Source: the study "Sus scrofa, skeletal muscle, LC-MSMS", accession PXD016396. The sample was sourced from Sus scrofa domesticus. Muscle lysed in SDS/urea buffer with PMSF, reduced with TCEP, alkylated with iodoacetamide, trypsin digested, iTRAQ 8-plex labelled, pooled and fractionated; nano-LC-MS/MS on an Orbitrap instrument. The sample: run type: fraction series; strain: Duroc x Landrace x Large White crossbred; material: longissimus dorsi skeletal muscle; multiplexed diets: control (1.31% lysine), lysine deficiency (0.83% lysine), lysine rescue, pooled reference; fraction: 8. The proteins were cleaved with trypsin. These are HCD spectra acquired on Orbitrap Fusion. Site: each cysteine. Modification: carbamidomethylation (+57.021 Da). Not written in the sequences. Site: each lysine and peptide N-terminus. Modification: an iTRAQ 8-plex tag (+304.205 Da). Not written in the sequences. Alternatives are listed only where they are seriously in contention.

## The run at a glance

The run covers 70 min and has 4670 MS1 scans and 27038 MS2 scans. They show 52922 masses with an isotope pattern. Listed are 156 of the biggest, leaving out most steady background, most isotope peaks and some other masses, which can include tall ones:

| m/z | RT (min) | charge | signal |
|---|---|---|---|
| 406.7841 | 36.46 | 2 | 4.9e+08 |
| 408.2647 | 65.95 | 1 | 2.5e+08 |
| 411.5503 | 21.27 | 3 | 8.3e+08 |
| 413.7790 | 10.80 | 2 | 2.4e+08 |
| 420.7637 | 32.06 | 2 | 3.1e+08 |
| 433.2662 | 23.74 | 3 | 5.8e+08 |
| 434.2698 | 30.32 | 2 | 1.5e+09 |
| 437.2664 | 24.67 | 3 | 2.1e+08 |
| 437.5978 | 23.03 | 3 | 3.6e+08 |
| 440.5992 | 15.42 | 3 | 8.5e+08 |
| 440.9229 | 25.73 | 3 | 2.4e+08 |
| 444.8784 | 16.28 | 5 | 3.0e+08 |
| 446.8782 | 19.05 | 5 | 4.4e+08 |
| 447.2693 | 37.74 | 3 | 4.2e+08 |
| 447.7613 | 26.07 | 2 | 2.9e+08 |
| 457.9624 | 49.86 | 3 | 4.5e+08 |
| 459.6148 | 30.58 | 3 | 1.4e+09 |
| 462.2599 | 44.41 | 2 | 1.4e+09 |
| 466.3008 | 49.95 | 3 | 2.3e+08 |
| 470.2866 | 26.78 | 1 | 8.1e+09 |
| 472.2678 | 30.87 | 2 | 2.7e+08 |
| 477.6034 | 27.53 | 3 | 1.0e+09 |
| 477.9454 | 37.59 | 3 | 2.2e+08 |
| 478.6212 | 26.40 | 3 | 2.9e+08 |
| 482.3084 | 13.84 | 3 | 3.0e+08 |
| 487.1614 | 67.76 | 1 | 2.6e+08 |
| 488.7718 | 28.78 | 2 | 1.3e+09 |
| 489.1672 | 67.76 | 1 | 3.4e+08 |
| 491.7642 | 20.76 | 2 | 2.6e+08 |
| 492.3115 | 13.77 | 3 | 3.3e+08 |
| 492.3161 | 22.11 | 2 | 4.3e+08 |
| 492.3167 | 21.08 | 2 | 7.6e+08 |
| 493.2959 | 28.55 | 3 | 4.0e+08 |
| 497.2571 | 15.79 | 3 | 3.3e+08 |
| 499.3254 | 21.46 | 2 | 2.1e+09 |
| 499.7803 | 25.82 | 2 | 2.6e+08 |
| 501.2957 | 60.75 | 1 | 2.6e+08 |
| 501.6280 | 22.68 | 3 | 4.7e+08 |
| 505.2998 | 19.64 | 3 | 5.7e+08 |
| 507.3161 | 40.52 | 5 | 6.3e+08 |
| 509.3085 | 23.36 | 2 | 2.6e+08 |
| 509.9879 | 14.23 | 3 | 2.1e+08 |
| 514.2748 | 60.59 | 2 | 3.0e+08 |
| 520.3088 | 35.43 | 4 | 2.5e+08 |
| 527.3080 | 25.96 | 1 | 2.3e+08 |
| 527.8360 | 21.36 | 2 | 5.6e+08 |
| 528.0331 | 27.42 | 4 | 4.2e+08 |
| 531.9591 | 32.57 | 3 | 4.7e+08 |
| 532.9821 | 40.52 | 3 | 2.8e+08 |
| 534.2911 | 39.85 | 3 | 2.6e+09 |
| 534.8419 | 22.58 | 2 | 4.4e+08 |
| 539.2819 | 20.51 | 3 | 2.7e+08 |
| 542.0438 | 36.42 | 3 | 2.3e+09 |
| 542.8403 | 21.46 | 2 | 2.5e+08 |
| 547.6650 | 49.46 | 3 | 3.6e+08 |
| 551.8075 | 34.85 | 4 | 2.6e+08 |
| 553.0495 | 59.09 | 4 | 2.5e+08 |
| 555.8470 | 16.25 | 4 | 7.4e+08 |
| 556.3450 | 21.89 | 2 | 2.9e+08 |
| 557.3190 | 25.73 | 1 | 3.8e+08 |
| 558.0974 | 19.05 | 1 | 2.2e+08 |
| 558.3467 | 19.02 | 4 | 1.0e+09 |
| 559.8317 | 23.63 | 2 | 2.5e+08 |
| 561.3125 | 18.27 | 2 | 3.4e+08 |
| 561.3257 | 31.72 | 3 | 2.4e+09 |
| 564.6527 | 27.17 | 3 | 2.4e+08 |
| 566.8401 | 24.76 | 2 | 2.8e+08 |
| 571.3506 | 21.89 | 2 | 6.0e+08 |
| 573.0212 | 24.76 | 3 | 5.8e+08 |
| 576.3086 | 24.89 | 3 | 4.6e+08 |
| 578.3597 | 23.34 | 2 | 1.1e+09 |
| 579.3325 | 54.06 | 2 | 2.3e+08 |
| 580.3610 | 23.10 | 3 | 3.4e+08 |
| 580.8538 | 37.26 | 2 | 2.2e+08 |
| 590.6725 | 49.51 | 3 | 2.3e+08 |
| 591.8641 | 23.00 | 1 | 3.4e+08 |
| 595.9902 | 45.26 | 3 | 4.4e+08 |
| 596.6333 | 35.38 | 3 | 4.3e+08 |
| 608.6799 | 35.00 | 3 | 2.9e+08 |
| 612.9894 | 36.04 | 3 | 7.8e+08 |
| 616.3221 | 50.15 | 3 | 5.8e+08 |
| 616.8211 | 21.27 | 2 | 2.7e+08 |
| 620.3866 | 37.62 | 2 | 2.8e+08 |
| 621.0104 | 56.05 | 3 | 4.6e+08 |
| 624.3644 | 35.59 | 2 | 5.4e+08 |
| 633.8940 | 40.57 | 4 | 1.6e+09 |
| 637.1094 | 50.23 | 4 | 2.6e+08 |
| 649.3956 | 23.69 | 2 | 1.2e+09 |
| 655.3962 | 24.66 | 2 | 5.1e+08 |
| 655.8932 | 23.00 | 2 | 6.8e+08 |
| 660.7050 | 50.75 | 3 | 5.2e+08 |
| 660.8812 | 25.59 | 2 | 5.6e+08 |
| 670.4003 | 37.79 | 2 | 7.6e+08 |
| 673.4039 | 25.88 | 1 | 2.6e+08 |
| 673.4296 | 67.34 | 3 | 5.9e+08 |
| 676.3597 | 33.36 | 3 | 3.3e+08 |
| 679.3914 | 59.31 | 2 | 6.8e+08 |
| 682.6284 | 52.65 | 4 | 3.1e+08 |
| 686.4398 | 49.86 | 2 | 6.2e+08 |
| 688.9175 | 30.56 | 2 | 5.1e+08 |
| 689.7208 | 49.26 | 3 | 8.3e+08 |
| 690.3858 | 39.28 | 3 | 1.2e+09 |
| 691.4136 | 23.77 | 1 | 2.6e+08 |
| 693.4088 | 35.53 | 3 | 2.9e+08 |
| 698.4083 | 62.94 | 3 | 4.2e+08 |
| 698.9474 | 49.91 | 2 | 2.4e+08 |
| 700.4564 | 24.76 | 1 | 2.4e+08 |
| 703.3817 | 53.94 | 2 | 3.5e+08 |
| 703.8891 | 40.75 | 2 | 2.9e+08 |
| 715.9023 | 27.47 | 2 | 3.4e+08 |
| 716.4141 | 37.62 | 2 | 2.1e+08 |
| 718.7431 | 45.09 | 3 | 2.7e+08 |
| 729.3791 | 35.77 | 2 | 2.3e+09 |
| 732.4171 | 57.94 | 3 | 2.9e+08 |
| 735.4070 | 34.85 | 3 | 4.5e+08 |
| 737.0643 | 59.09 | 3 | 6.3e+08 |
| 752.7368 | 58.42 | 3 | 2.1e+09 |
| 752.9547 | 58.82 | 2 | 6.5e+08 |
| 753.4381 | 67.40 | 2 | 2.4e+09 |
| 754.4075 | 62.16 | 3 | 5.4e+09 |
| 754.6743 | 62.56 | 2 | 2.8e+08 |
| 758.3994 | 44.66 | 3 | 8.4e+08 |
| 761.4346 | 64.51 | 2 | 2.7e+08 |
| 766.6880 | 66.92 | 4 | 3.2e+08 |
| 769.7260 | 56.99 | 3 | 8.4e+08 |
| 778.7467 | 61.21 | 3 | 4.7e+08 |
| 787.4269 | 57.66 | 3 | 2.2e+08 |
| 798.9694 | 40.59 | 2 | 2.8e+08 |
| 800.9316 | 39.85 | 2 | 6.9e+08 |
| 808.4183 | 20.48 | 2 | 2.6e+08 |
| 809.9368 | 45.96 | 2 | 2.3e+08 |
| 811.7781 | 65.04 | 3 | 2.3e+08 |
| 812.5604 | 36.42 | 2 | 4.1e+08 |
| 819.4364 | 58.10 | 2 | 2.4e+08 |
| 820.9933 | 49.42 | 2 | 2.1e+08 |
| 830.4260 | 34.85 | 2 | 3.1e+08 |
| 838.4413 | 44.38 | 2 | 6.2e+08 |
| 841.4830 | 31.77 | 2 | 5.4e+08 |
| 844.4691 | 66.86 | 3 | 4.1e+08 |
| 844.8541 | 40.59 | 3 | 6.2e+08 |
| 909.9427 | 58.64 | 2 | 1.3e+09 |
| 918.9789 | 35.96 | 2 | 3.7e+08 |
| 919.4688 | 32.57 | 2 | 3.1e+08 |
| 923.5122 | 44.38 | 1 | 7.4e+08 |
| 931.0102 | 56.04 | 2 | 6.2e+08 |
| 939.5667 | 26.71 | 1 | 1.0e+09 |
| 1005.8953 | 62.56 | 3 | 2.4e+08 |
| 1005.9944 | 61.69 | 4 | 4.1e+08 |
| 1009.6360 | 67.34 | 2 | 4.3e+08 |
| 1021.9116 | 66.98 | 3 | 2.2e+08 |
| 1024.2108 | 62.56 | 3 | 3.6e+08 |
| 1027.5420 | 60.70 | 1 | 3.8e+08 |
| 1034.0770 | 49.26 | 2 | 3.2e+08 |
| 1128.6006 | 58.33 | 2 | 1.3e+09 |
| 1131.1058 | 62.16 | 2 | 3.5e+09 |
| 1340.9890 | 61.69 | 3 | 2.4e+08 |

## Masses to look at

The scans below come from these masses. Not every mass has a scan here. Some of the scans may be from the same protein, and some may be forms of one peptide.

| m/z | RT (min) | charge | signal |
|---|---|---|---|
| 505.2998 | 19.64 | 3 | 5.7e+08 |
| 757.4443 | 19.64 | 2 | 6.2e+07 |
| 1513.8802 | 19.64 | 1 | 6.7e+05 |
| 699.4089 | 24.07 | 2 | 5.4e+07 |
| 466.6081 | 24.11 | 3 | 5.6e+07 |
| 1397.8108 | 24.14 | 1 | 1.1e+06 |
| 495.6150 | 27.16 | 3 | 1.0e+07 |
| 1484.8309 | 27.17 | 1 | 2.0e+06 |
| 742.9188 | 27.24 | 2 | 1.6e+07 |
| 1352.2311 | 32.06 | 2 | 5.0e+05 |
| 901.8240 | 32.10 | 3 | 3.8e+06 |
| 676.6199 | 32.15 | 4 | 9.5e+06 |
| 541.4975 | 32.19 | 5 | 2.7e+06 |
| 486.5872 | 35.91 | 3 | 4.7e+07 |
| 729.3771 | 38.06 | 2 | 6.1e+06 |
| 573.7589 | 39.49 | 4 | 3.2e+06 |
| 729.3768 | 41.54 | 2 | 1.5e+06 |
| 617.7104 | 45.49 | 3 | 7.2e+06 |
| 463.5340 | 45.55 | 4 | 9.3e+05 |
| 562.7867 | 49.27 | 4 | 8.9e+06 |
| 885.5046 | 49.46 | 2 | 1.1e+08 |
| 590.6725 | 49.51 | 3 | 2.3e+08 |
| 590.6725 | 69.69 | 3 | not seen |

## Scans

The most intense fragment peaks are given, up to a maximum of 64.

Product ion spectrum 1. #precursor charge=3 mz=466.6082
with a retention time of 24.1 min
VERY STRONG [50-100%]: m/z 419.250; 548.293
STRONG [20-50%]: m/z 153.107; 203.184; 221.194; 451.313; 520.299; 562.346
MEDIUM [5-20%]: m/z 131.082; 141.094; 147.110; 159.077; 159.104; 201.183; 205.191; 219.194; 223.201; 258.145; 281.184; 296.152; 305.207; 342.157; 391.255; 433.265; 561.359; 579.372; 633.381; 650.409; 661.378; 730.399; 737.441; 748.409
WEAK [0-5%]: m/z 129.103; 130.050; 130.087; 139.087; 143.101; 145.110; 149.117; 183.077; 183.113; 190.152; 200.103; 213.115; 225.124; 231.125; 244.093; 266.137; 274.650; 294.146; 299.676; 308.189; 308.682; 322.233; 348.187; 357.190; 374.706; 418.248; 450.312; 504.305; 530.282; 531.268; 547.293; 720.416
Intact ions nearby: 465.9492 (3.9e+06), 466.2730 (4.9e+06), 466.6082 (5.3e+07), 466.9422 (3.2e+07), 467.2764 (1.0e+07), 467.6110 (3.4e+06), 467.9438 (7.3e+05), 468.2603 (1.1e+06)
Proposed peptide: NELSAQK [confident, 99%]
Peak assignments: y1 451.31, y2 579.37, y3 650.41, y4 737.44, b1 419.25, b2 548.29, b3 661.38, b4 748.41, y2-H2O 561.36, y2-NH3 562.35, y4-NH3 720.42, b2-H2O 530.28, b2-NH3 531.27, b4-H2O 730.40, a1 391.26, a2 520.30, a3 633.38, internal SA-CO 131.08, internal SA 159.08, internal AQ 200.10

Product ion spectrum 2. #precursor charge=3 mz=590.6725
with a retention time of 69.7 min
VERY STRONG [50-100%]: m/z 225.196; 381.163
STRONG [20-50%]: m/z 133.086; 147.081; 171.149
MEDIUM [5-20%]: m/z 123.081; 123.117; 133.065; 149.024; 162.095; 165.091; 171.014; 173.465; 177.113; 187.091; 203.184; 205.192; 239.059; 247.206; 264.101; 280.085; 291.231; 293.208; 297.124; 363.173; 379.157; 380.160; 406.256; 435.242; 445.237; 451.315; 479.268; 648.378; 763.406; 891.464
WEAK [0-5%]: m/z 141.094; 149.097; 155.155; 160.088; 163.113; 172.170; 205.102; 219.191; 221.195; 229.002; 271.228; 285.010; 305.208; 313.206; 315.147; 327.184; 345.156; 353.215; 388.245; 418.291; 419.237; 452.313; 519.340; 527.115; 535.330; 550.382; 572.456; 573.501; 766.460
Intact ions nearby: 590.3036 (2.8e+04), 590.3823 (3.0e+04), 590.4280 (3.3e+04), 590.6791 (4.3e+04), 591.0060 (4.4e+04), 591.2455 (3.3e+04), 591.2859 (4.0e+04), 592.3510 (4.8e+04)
Proposed peptide: TLEDQLSEVK [probable, 90%]
Peak assignments: y1 451.32, y2 550.38, y4 766.46, b1 406.26, b2 519.34, b3 648.38, b4 763.41, b5 891.46, intact tag 305.21

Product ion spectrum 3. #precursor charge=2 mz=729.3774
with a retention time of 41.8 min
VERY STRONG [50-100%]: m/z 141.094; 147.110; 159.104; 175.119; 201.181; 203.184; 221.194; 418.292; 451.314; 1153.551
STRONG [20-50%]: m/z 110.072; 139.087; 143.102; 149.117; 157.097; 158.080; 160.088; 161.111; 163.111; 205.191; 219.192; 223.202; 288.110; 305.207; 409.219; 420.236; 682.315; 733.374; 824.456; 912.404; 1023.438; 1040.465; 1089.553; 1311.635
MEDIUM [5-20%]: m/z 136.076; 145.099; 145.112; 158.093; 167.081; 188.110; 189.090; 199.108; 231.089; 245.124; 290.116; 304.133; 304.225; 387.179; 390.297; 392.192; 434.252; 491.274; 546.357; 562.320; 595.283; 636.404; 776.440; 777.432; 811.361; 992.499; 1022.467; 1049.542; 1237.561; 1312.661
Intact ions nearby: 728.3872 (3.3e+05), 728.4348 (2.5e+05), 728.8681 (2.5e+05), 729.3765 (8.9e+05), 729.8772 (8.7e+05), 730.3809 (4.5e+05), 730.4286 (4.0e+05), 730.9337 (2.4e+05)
Proposed peptide: LQTESGEFSR [confident, 99%]
Peak assignments: y1 175.12, y3 409.22, y5 595.28, y6 682.32, y7 811.36, y8 912.40, y9 1040.47, b1 418.29, b2 546.36, b4 776.44, b7 1049.54, y1-NH3 158.09, y2-NH3 245.12, y3-NH3 392.19, y9-NH3 1023.44, a1 390.30

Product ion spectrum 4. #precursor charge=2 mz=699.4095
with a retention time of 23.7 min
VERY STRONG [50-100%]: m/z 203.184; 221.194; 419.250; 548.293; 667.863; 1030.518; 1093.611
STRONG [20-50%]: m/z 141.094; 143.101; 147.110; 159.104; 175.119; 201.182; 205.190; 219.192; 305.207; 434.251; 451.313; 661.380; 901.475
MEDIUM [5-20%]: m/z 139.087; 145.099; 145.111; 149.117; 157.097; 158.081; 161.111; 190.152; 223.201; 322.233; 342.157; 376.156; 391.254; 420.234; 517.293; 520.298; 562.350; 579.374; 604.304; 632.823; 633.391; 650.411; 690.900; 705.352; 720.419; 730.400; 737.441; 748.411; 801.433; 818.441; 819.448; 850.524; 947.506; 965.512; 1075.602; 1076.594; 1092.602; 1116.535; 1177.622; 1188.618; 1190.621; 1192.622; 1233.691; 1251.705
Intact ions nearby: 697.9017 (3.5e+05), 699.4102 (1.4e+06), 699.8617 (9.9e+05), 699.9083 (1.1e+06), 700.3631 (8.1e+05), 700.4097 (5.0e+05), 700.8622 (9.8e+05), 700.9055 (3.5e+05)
The same neutral mass as scan 1, at another charge and at about the same time. The peaks in common include that scan's b1, b2, b3, b4, y1, y2, y3 and y4.
Proposed peptide: NELSAQK [confident, 99%]
Peak assignments: y1 451.31, y2 579.37, y3 650.41, y4 737.44, y5 850.52, b1 419.25, b2 548.29, b3 661.38, b4 748.41, b5 819.45, b6 947.51, y2-NH3 562.35, y4-NH3 720.42, b4-H2O 730.40, b5-H2O 801.43, a1 391.25, a2 520.30, a3 633.39, parent-NH3++ 690.90

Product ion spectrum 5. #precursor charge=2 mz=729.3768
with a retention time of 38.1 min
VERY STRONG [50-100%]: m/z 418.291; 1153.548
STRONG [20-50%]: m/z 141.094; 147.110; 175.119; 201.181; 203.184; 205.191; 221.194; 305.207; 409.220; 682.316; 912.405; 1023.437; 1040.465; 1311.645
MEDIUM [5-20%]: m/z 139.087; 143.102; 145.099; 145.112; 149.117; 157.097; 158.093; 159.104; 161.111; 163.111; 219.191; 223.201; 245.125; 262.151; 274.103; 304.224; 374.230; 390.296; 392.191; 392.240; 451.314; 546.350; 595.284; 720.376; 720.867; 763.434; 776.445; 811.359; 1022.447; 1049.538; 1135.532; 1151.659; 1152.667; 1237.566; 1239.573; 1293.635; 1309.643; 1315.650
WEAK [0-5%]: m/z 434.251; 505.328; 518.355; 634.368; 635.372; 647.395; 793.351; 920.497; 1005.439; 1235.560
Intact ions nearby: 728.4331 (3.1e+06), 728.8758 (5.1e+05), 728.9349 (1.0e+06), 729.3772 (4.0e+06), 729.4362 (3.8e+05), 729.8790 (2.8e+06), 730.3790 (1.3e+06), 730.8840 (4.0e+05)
Same precursor as scan 3, but 4 min earlier. The peaks in common include scan 3's b7, y1, y3, y5, y6, y7, y8 and y9.
Proposed peptide: LQTESGEFSR [confident, 99%]
Peak assignments: y1 175.12, y2 262.15, y3 409.22, y5 595.28, y6 682.32, y7 811.36, y8 912.41, y9 1040.47, b2 546.35, b4 776.45, b6 920.50, b7 1049.54, y1-NH3 158.09, y2-NH3 245.13, y3-NH3 392.19, y7-H2O 793.35, y9-H2O 1022.45, y9-NH3 1023.44, a2 518.36, parent-H2O++ 720.38, parent-NH3++ 720.87, internal ESG 274.10

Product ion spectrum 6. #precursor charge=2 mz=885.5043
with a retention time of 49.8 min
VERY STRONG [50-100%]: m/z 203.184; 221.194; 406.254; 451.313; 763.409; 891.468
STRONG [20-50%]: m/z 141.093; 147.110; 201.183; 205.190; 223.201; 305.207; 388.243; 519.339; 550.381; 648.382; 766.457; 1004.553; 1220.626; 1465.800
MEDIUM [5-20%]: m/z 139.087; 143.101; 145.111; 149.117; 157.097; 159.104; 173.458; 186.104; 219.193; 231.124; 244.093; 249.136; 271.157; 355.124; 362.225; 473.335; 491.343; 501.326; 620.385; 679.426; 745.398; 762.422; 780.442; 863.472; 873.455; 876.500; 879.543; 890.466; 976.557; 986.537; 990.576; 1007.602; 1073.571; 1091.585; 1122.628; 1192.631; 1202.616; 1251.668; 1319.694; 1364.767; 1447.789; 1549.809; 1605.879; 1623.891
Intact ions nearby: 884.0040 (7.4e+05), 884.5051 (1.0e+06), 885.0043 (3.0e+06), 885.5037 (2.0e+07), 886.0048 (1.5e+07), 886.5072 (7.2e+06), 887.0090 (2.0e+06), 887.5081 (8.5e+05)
Same neutral mass as scan 2, at another charge, but 20 min earlier. The peaks in common include that scan's b1, b2, b3, b4, b5, y1, y2 and y4.
Proposed peptide: TLEDQLSEVK [confident, 99%]
Peak assignments: y1 451.31, y2 550.38, y3 679.43, y4 766.46, y5 879.54, y6 1007.60, y7 1122.63, y8 1251.67, y9 1364.77, b1 406.25, b2 519.34, b3 648.38, b4 763.41, b5 891.47, b6 1004.55, b7 1091.59, b8 1220.63, b9 1319.69, y6-NH3 990.58, b2-H2O 501.33, b4-H2O 745.40, b5-H2O 873.46, b6-H2O 986.54, b7-H2O 1073.57, b8-H2O 1202.62, a2 491.34, a3 620.39, a5 863.47, a6 976.56, a8 1192.63, parent-H2O++ 876.50, internal DQ 244.09

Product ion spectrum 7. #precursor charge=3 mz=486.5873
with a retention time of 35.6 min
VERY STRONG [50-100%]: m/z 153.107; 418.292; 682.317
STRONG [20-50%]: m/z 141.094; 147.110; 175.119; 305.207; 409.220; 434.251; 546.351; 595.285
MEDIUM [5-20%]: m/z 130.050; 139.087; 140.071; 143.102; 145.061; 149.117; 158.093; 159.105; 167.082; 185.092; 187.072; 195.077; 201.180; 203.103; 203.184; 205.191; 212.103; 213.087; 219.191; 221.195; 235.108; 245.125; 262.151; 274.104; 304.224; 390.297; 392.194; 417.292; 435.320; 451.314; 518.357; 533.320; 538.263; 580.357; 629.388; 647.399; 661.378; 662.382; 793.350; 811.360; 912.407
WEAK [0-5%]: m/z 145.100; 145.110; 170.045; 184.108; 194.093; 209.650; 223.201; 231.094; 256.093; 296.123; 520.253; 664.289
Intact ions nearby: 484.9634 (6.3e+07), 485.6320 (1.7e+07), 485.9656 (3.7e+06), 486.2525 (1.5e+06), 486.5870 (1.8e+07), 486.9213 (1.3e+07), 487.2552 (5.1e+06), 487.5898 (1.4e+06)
The same neutral mass as scan 3, in a different charge state, but 6 min earlier. Recurring here: that scan's b2, y1, y3, y5, y6, y7 and y8.
Proposed peptide: LQTESGEFSR [confident, 99%]
Peak assignments: y1 175.12, y2 262.15, y3 409.22, y4 538.26, y5 595.29, y6 682.32, y7 811.36, y8 912.41, b2 546.35, b3 647.40, y1-NH3 158.09, y2-NH3 245.13, y3-NH3 392.19, y4-H2O 520.25, y7-H2O 793.35, b3-H2O 629.39, a2 518.36, internal SG 145.06, internal GE 187.07, internal FS 235.11, internal ESG-H2O 256.09, internal ESG 274.10

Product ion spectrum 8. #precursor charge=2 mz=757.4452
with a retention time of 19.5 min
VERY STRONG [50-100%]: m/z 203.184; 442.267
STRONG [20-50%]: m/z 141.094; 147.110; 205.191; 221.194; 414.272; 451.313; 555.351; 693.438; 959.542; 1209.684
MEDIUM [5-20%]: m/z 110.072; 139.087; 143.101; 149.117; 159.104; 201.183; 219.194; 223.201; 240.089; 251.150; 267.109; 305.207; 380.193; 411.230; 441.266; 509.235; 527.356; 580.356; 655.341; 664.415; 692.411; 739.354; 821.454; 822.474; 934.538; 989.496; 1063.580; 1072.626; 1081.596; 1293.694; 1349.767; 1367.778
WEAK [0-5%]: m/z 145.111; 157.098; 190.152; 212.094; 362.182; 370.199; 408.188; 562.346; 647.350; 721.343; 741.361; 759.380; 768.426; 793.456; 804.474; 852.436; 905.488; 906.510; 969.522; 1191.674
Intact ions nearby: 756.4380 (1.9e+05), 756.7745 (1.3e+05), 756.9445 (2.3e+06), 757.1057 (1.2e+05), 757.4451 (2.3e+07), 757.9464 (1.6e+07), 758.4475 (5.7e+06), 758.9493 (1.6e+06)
Proposed peptide: HIHELEK [confident, 98%]
Peak assignments: y1 451.31, y2 580.36, y3 693.44, y4 822.47, y5 959.54, y6 1072.63, b1 442.27, b2 555.35, b3 692.41, b4 821.45, b4++ 411.23, b5 934.54, b6 1063.58, y2-H2O 562.35, y4-H2O 804.47, a1 414.27, a2 527.36, a3 664.42, a4 793.46, internal IH 251.15, internal HE 267.11, internal IHE-H2O 362.18, internal IHE 380.19, internal HELE 509.24, imm(H) 110.07

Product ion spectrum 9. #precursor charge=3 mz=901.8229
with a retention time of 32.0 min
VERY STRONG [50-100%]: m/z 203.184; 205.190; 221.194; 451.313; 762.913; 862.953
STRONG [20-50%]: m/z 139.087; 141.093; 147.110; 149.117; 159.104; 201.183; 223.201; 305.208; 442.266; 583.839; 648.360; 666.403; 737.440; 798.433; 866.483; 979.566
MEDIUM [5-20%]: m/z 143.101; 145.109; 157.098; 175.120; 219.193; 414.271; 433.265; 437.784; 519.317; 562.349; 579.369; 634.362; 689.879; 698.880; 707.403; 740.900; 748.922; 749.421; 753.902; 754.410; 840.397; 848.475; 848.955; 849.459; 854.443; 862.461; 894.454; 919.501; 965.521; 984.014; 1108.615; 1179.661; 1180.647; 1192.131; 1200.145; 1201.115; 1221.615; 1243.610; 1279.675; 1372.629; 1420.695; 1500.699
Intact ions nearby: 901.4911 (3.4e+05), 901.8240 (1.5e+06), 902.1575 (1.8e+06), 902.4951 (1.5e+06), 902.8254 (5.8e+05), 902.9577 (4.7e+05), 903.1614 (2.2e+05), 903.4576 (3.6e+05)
Proposed peptide: HKYEETQAELEASQK [confident, 99%]
Peak assignments: y1 451.31, y2 579.37, y3 666.40, y4 737.44, y5 866.48, y6 979.57, y7 1108.62, y8 1179.66, b1 442.27, b2++ 437.78, b3++ 519.32, b4++ 583.84, b5++ 648.36, b6++ 698.88, b7++ 762.91, b8++ 798.43, b9++ 862.95, b10++ 919.50, b11++ 984.01, y2-NH3 562.35, y5-H2O 848.48, y5-NH3 849.46, b6-H2O++ 689.88, b7-H2O++ 753.90, b7-NH3++ 754.41, b9-NH3++ 854.44, a1 414.27

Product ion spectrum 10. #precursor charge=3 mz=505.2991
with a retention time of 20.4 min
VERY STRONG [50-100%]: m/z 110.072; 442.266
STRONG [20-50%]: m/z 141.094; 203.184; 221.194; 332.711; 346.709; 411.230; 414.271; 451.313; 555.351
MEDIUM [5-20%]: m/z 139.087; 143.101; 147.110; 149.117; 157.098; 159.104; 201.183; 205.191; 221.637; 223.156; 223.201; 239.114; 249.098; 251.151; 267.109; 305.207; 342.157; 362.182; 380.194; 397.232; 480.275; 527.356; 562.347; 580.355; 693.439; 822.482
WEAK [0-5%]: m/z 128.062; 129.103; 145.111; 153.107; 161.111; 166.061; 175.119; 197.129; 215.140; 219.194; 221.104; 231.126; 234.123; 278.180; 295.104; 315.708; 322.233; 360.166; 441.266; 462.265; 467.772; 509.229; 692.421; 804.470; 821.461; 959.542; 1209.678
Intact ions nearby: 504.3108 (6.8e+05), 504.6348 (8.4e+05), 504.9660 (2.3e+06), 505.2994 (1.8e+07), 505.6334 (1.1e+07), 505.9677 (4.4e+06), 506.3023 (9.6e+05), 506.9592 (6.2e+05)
The same neutral mass as scan 8, at another charge. The peaks in common include that scan's b3, b4, b4++, y1, y2, y3, y4 and y5.
Proposed peptide: HIHELEK [confident, 99%]
Peak assignments: y1 451.31, y2 580.36, y3 693.44, y4 822.48, y5 959.54, y5++ 480.28, b1 442.27, b1++ 221.64, b2 555.35, b2++ 278.18, b3 692.42, b3++ 346.71, b4 821.46, b4++ 411.23, b5++ 467.77, y2-H2O 562.35, y4-H2O 804.47, a1 414.27, a2 527.36, internal IH-CO 223.16, internal HE-CO 239.11, internal HE-H2O 249.10, internal IH 251.15, internal HE 267.11, internal HELE 509.23, imm(H) 110.07

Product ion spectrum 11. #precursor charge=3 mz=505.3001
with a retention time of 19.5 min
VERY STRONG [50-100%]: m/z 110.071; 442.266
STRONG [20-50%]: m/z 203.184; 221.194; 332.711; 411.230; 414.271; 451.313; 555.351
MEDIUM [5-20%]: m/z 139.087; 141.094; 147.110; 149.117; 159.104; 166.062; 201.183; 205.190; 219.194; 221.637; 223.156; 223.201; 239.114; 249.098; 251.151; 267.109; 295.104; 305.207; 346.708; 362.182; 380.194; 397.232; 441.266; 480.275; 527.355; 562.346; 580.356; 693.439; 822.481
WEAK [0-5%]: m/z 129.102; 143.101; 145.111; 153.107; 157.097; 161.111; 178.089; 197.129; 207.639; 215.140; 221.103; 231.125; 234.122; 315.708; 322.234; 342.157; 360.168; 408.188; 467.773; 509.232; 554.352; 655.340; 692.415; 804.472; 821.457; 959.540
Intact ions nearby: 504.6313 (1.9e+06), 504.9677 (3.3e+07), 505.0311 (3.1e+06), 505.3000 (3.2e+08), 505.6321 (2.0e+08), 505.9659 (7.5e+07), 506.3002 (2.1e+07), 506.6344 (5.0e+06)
The same neutral mass as scan 8, at another charge and at about the same time. The peaks in common include that scan's b3, b4, b4++, y1, y2, y3, y4 and y5.
Proposed peptide: HIHELEK [confident, 99%]
Peak assignments: y1 451.31, y2 580.36, y3 693.44, y4 822.48, y5 959.54, y5++ 480.28, b1 442.27, b1++ 221.64, b2 555.35, b3 692.42, b3++ 346.71, b4 821.46, b4++ 411.23, b5++ 467.77, y2-H2O 562.35, y4-H2O 804.47, a1 414.27, a2 527.36, internal IH-CO 223.16, internal HE-CO 239.11, internal HE-H2O 249.10, internal IH 251.15, internal HE 267.11, internal HELE 509.23, imm(H) 110.07

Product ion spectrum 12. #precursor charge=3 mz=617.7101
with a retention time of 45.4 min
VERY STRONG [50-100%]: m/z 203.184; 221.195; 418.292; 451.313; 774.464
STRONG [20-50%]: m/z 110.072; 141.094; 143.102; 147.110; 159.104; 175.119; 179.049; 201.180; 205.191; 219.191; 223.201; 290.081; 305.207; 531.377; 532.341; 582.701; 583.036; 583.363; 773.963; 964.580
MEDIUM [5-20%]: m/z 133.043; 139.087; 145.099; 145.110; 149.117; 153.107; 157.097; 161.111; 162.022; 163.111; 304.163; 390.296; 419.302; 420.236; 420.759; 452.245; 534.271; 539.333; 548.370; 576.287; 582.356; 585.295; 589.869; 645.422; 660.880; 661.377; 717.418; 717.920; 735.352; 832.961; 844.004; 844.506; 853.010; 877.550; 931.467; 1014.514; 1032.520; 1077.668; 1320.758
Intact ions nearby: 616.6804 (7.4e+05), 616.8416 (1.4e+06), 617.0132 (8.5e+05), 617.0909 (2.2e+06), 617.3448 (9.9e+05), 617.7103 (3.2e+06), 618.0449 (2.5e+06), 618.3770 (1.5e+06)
Proposed peptide: LINELSAQKAR [confident, 99%]
Peak assignments: y1 175.12, y5 877.55, y6 964.58, y7 1077.67, y7++ 539.33, y9 1320.76, y9++ 660.88, y10++ 717.42, b1 418.29, b2 531.38, b3 645.42, b4 774.46, a1 390.30, y9++ isotope 661.38, y10++ isotope 717.92

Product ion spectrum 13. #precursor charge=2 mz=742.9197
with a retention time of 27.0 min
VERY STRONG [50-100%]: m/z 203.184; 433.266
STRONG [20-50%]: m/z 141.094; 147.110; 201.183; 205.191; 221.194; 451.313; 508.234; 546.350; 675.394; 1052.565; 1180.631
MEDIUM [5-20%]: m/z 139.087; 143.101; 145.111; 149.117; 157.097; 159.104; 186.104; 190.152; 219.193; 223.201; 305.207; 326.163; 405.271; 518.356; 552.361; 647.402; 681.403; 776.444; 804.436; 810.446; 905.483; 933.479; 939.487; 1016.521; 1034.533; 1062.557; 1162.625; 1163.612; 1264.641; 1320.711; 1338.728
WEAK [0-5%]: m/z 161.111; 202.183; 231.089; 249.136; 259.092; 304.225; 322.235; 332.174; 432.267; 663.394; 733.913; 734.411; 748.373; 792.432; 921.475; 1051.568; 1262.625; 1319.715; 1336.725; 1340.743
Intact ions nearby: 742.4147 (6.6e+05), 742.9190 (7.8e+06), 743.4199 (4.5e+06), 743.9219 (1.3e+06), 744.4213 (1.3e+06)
Proposed peptide: QLEEETK [confident, 99%]
Peak assignments: y1 451.31, y2 552.36, y3 681.40, y4 810.45, y5 939.49, y6 1052.57, b1 433.27, b2 546.35, b3 675.39, b4 804.44, b5 933.48, b6 1034.53, y3-H2O 663.39, y4-H2O 792.43, y5-H2O 921.48, b6-H2O 1016.52, a1 405.27, a2 518.36, a3 647.40, a4 776.44, a5 905.48, parent-H2O++ 733.91, parent-NH3++ 734.41

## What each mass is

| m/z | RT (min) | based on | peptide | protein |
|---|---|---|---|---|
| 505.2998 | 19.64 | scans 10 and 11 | HIHELEK | MYH4 |
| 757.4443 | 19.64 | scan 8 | HIHELEK | MYH4 |
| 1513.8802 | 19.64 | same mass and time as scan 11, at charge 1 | HIHELEK | MYH4 |
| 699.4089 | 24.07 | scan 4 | NELSAQK | MYH4 |
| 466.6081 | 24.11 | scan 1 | NELSAQK | MYH4 |
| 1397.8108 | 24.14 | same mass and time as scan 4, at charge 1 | NELSAQK | MYH4 |
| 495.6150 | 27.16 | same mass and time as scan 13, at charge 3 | QLEEETK | MYH4 |
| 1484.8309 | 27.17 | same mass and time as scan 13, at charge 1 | QLEEETK | MYH4 |
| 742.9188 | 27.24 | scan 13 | QLEEETK | MYH4 |
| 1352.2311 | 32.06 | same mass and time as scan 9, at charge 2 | HKYEETQAELEASQK | MYH4 |
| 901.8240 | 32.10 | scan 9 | HKYEETQAELEASQK | MYH4 |
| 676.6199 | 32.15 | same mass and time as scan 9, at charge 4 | HKYEETQAELEASQK | MYH4 |
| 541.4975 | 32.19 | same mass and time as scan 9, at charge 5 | HKYEETQAELEASQK | MYH4 |
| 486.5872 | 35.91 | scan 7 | LQTESGEFSR | MYH4 (or a close relative) |
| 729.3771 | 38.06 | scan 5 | LQTESGEFSR | MYH4 (or a close relative) |
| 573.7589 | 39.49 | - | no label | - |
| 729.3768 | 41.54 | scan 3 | LQTESGEFSR | MYH4 (or a close relative) |
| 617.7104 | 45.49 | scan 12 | LINELSAQKAR | MYH4 |
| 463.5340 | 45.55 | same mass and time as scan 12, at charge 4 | LINELSAQKAR | MYH4 |
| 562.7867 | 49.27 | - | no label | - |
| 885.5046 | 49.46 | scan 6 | TLEDQLSEVK | MYH4 |
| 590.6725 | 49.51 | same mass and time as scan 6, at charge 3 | TLEDQLSEVK | MYH4 |
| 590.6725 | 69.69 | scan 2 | TLEDQLSEVK | MYH4 |

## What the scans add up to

- Scans 1, 2, 3, 4, 5, 6, 7, 8, 9, 10, 11, 12 and 13: 7 peptides of Myosin-4 (MYH4, Q9TV62). These scans cover residues 1253-1262, 1271-1291, 1320-1326, 1460-1474 and 1524-1530 of its 1937 residues. 1 of the peptides could also come from a close relative.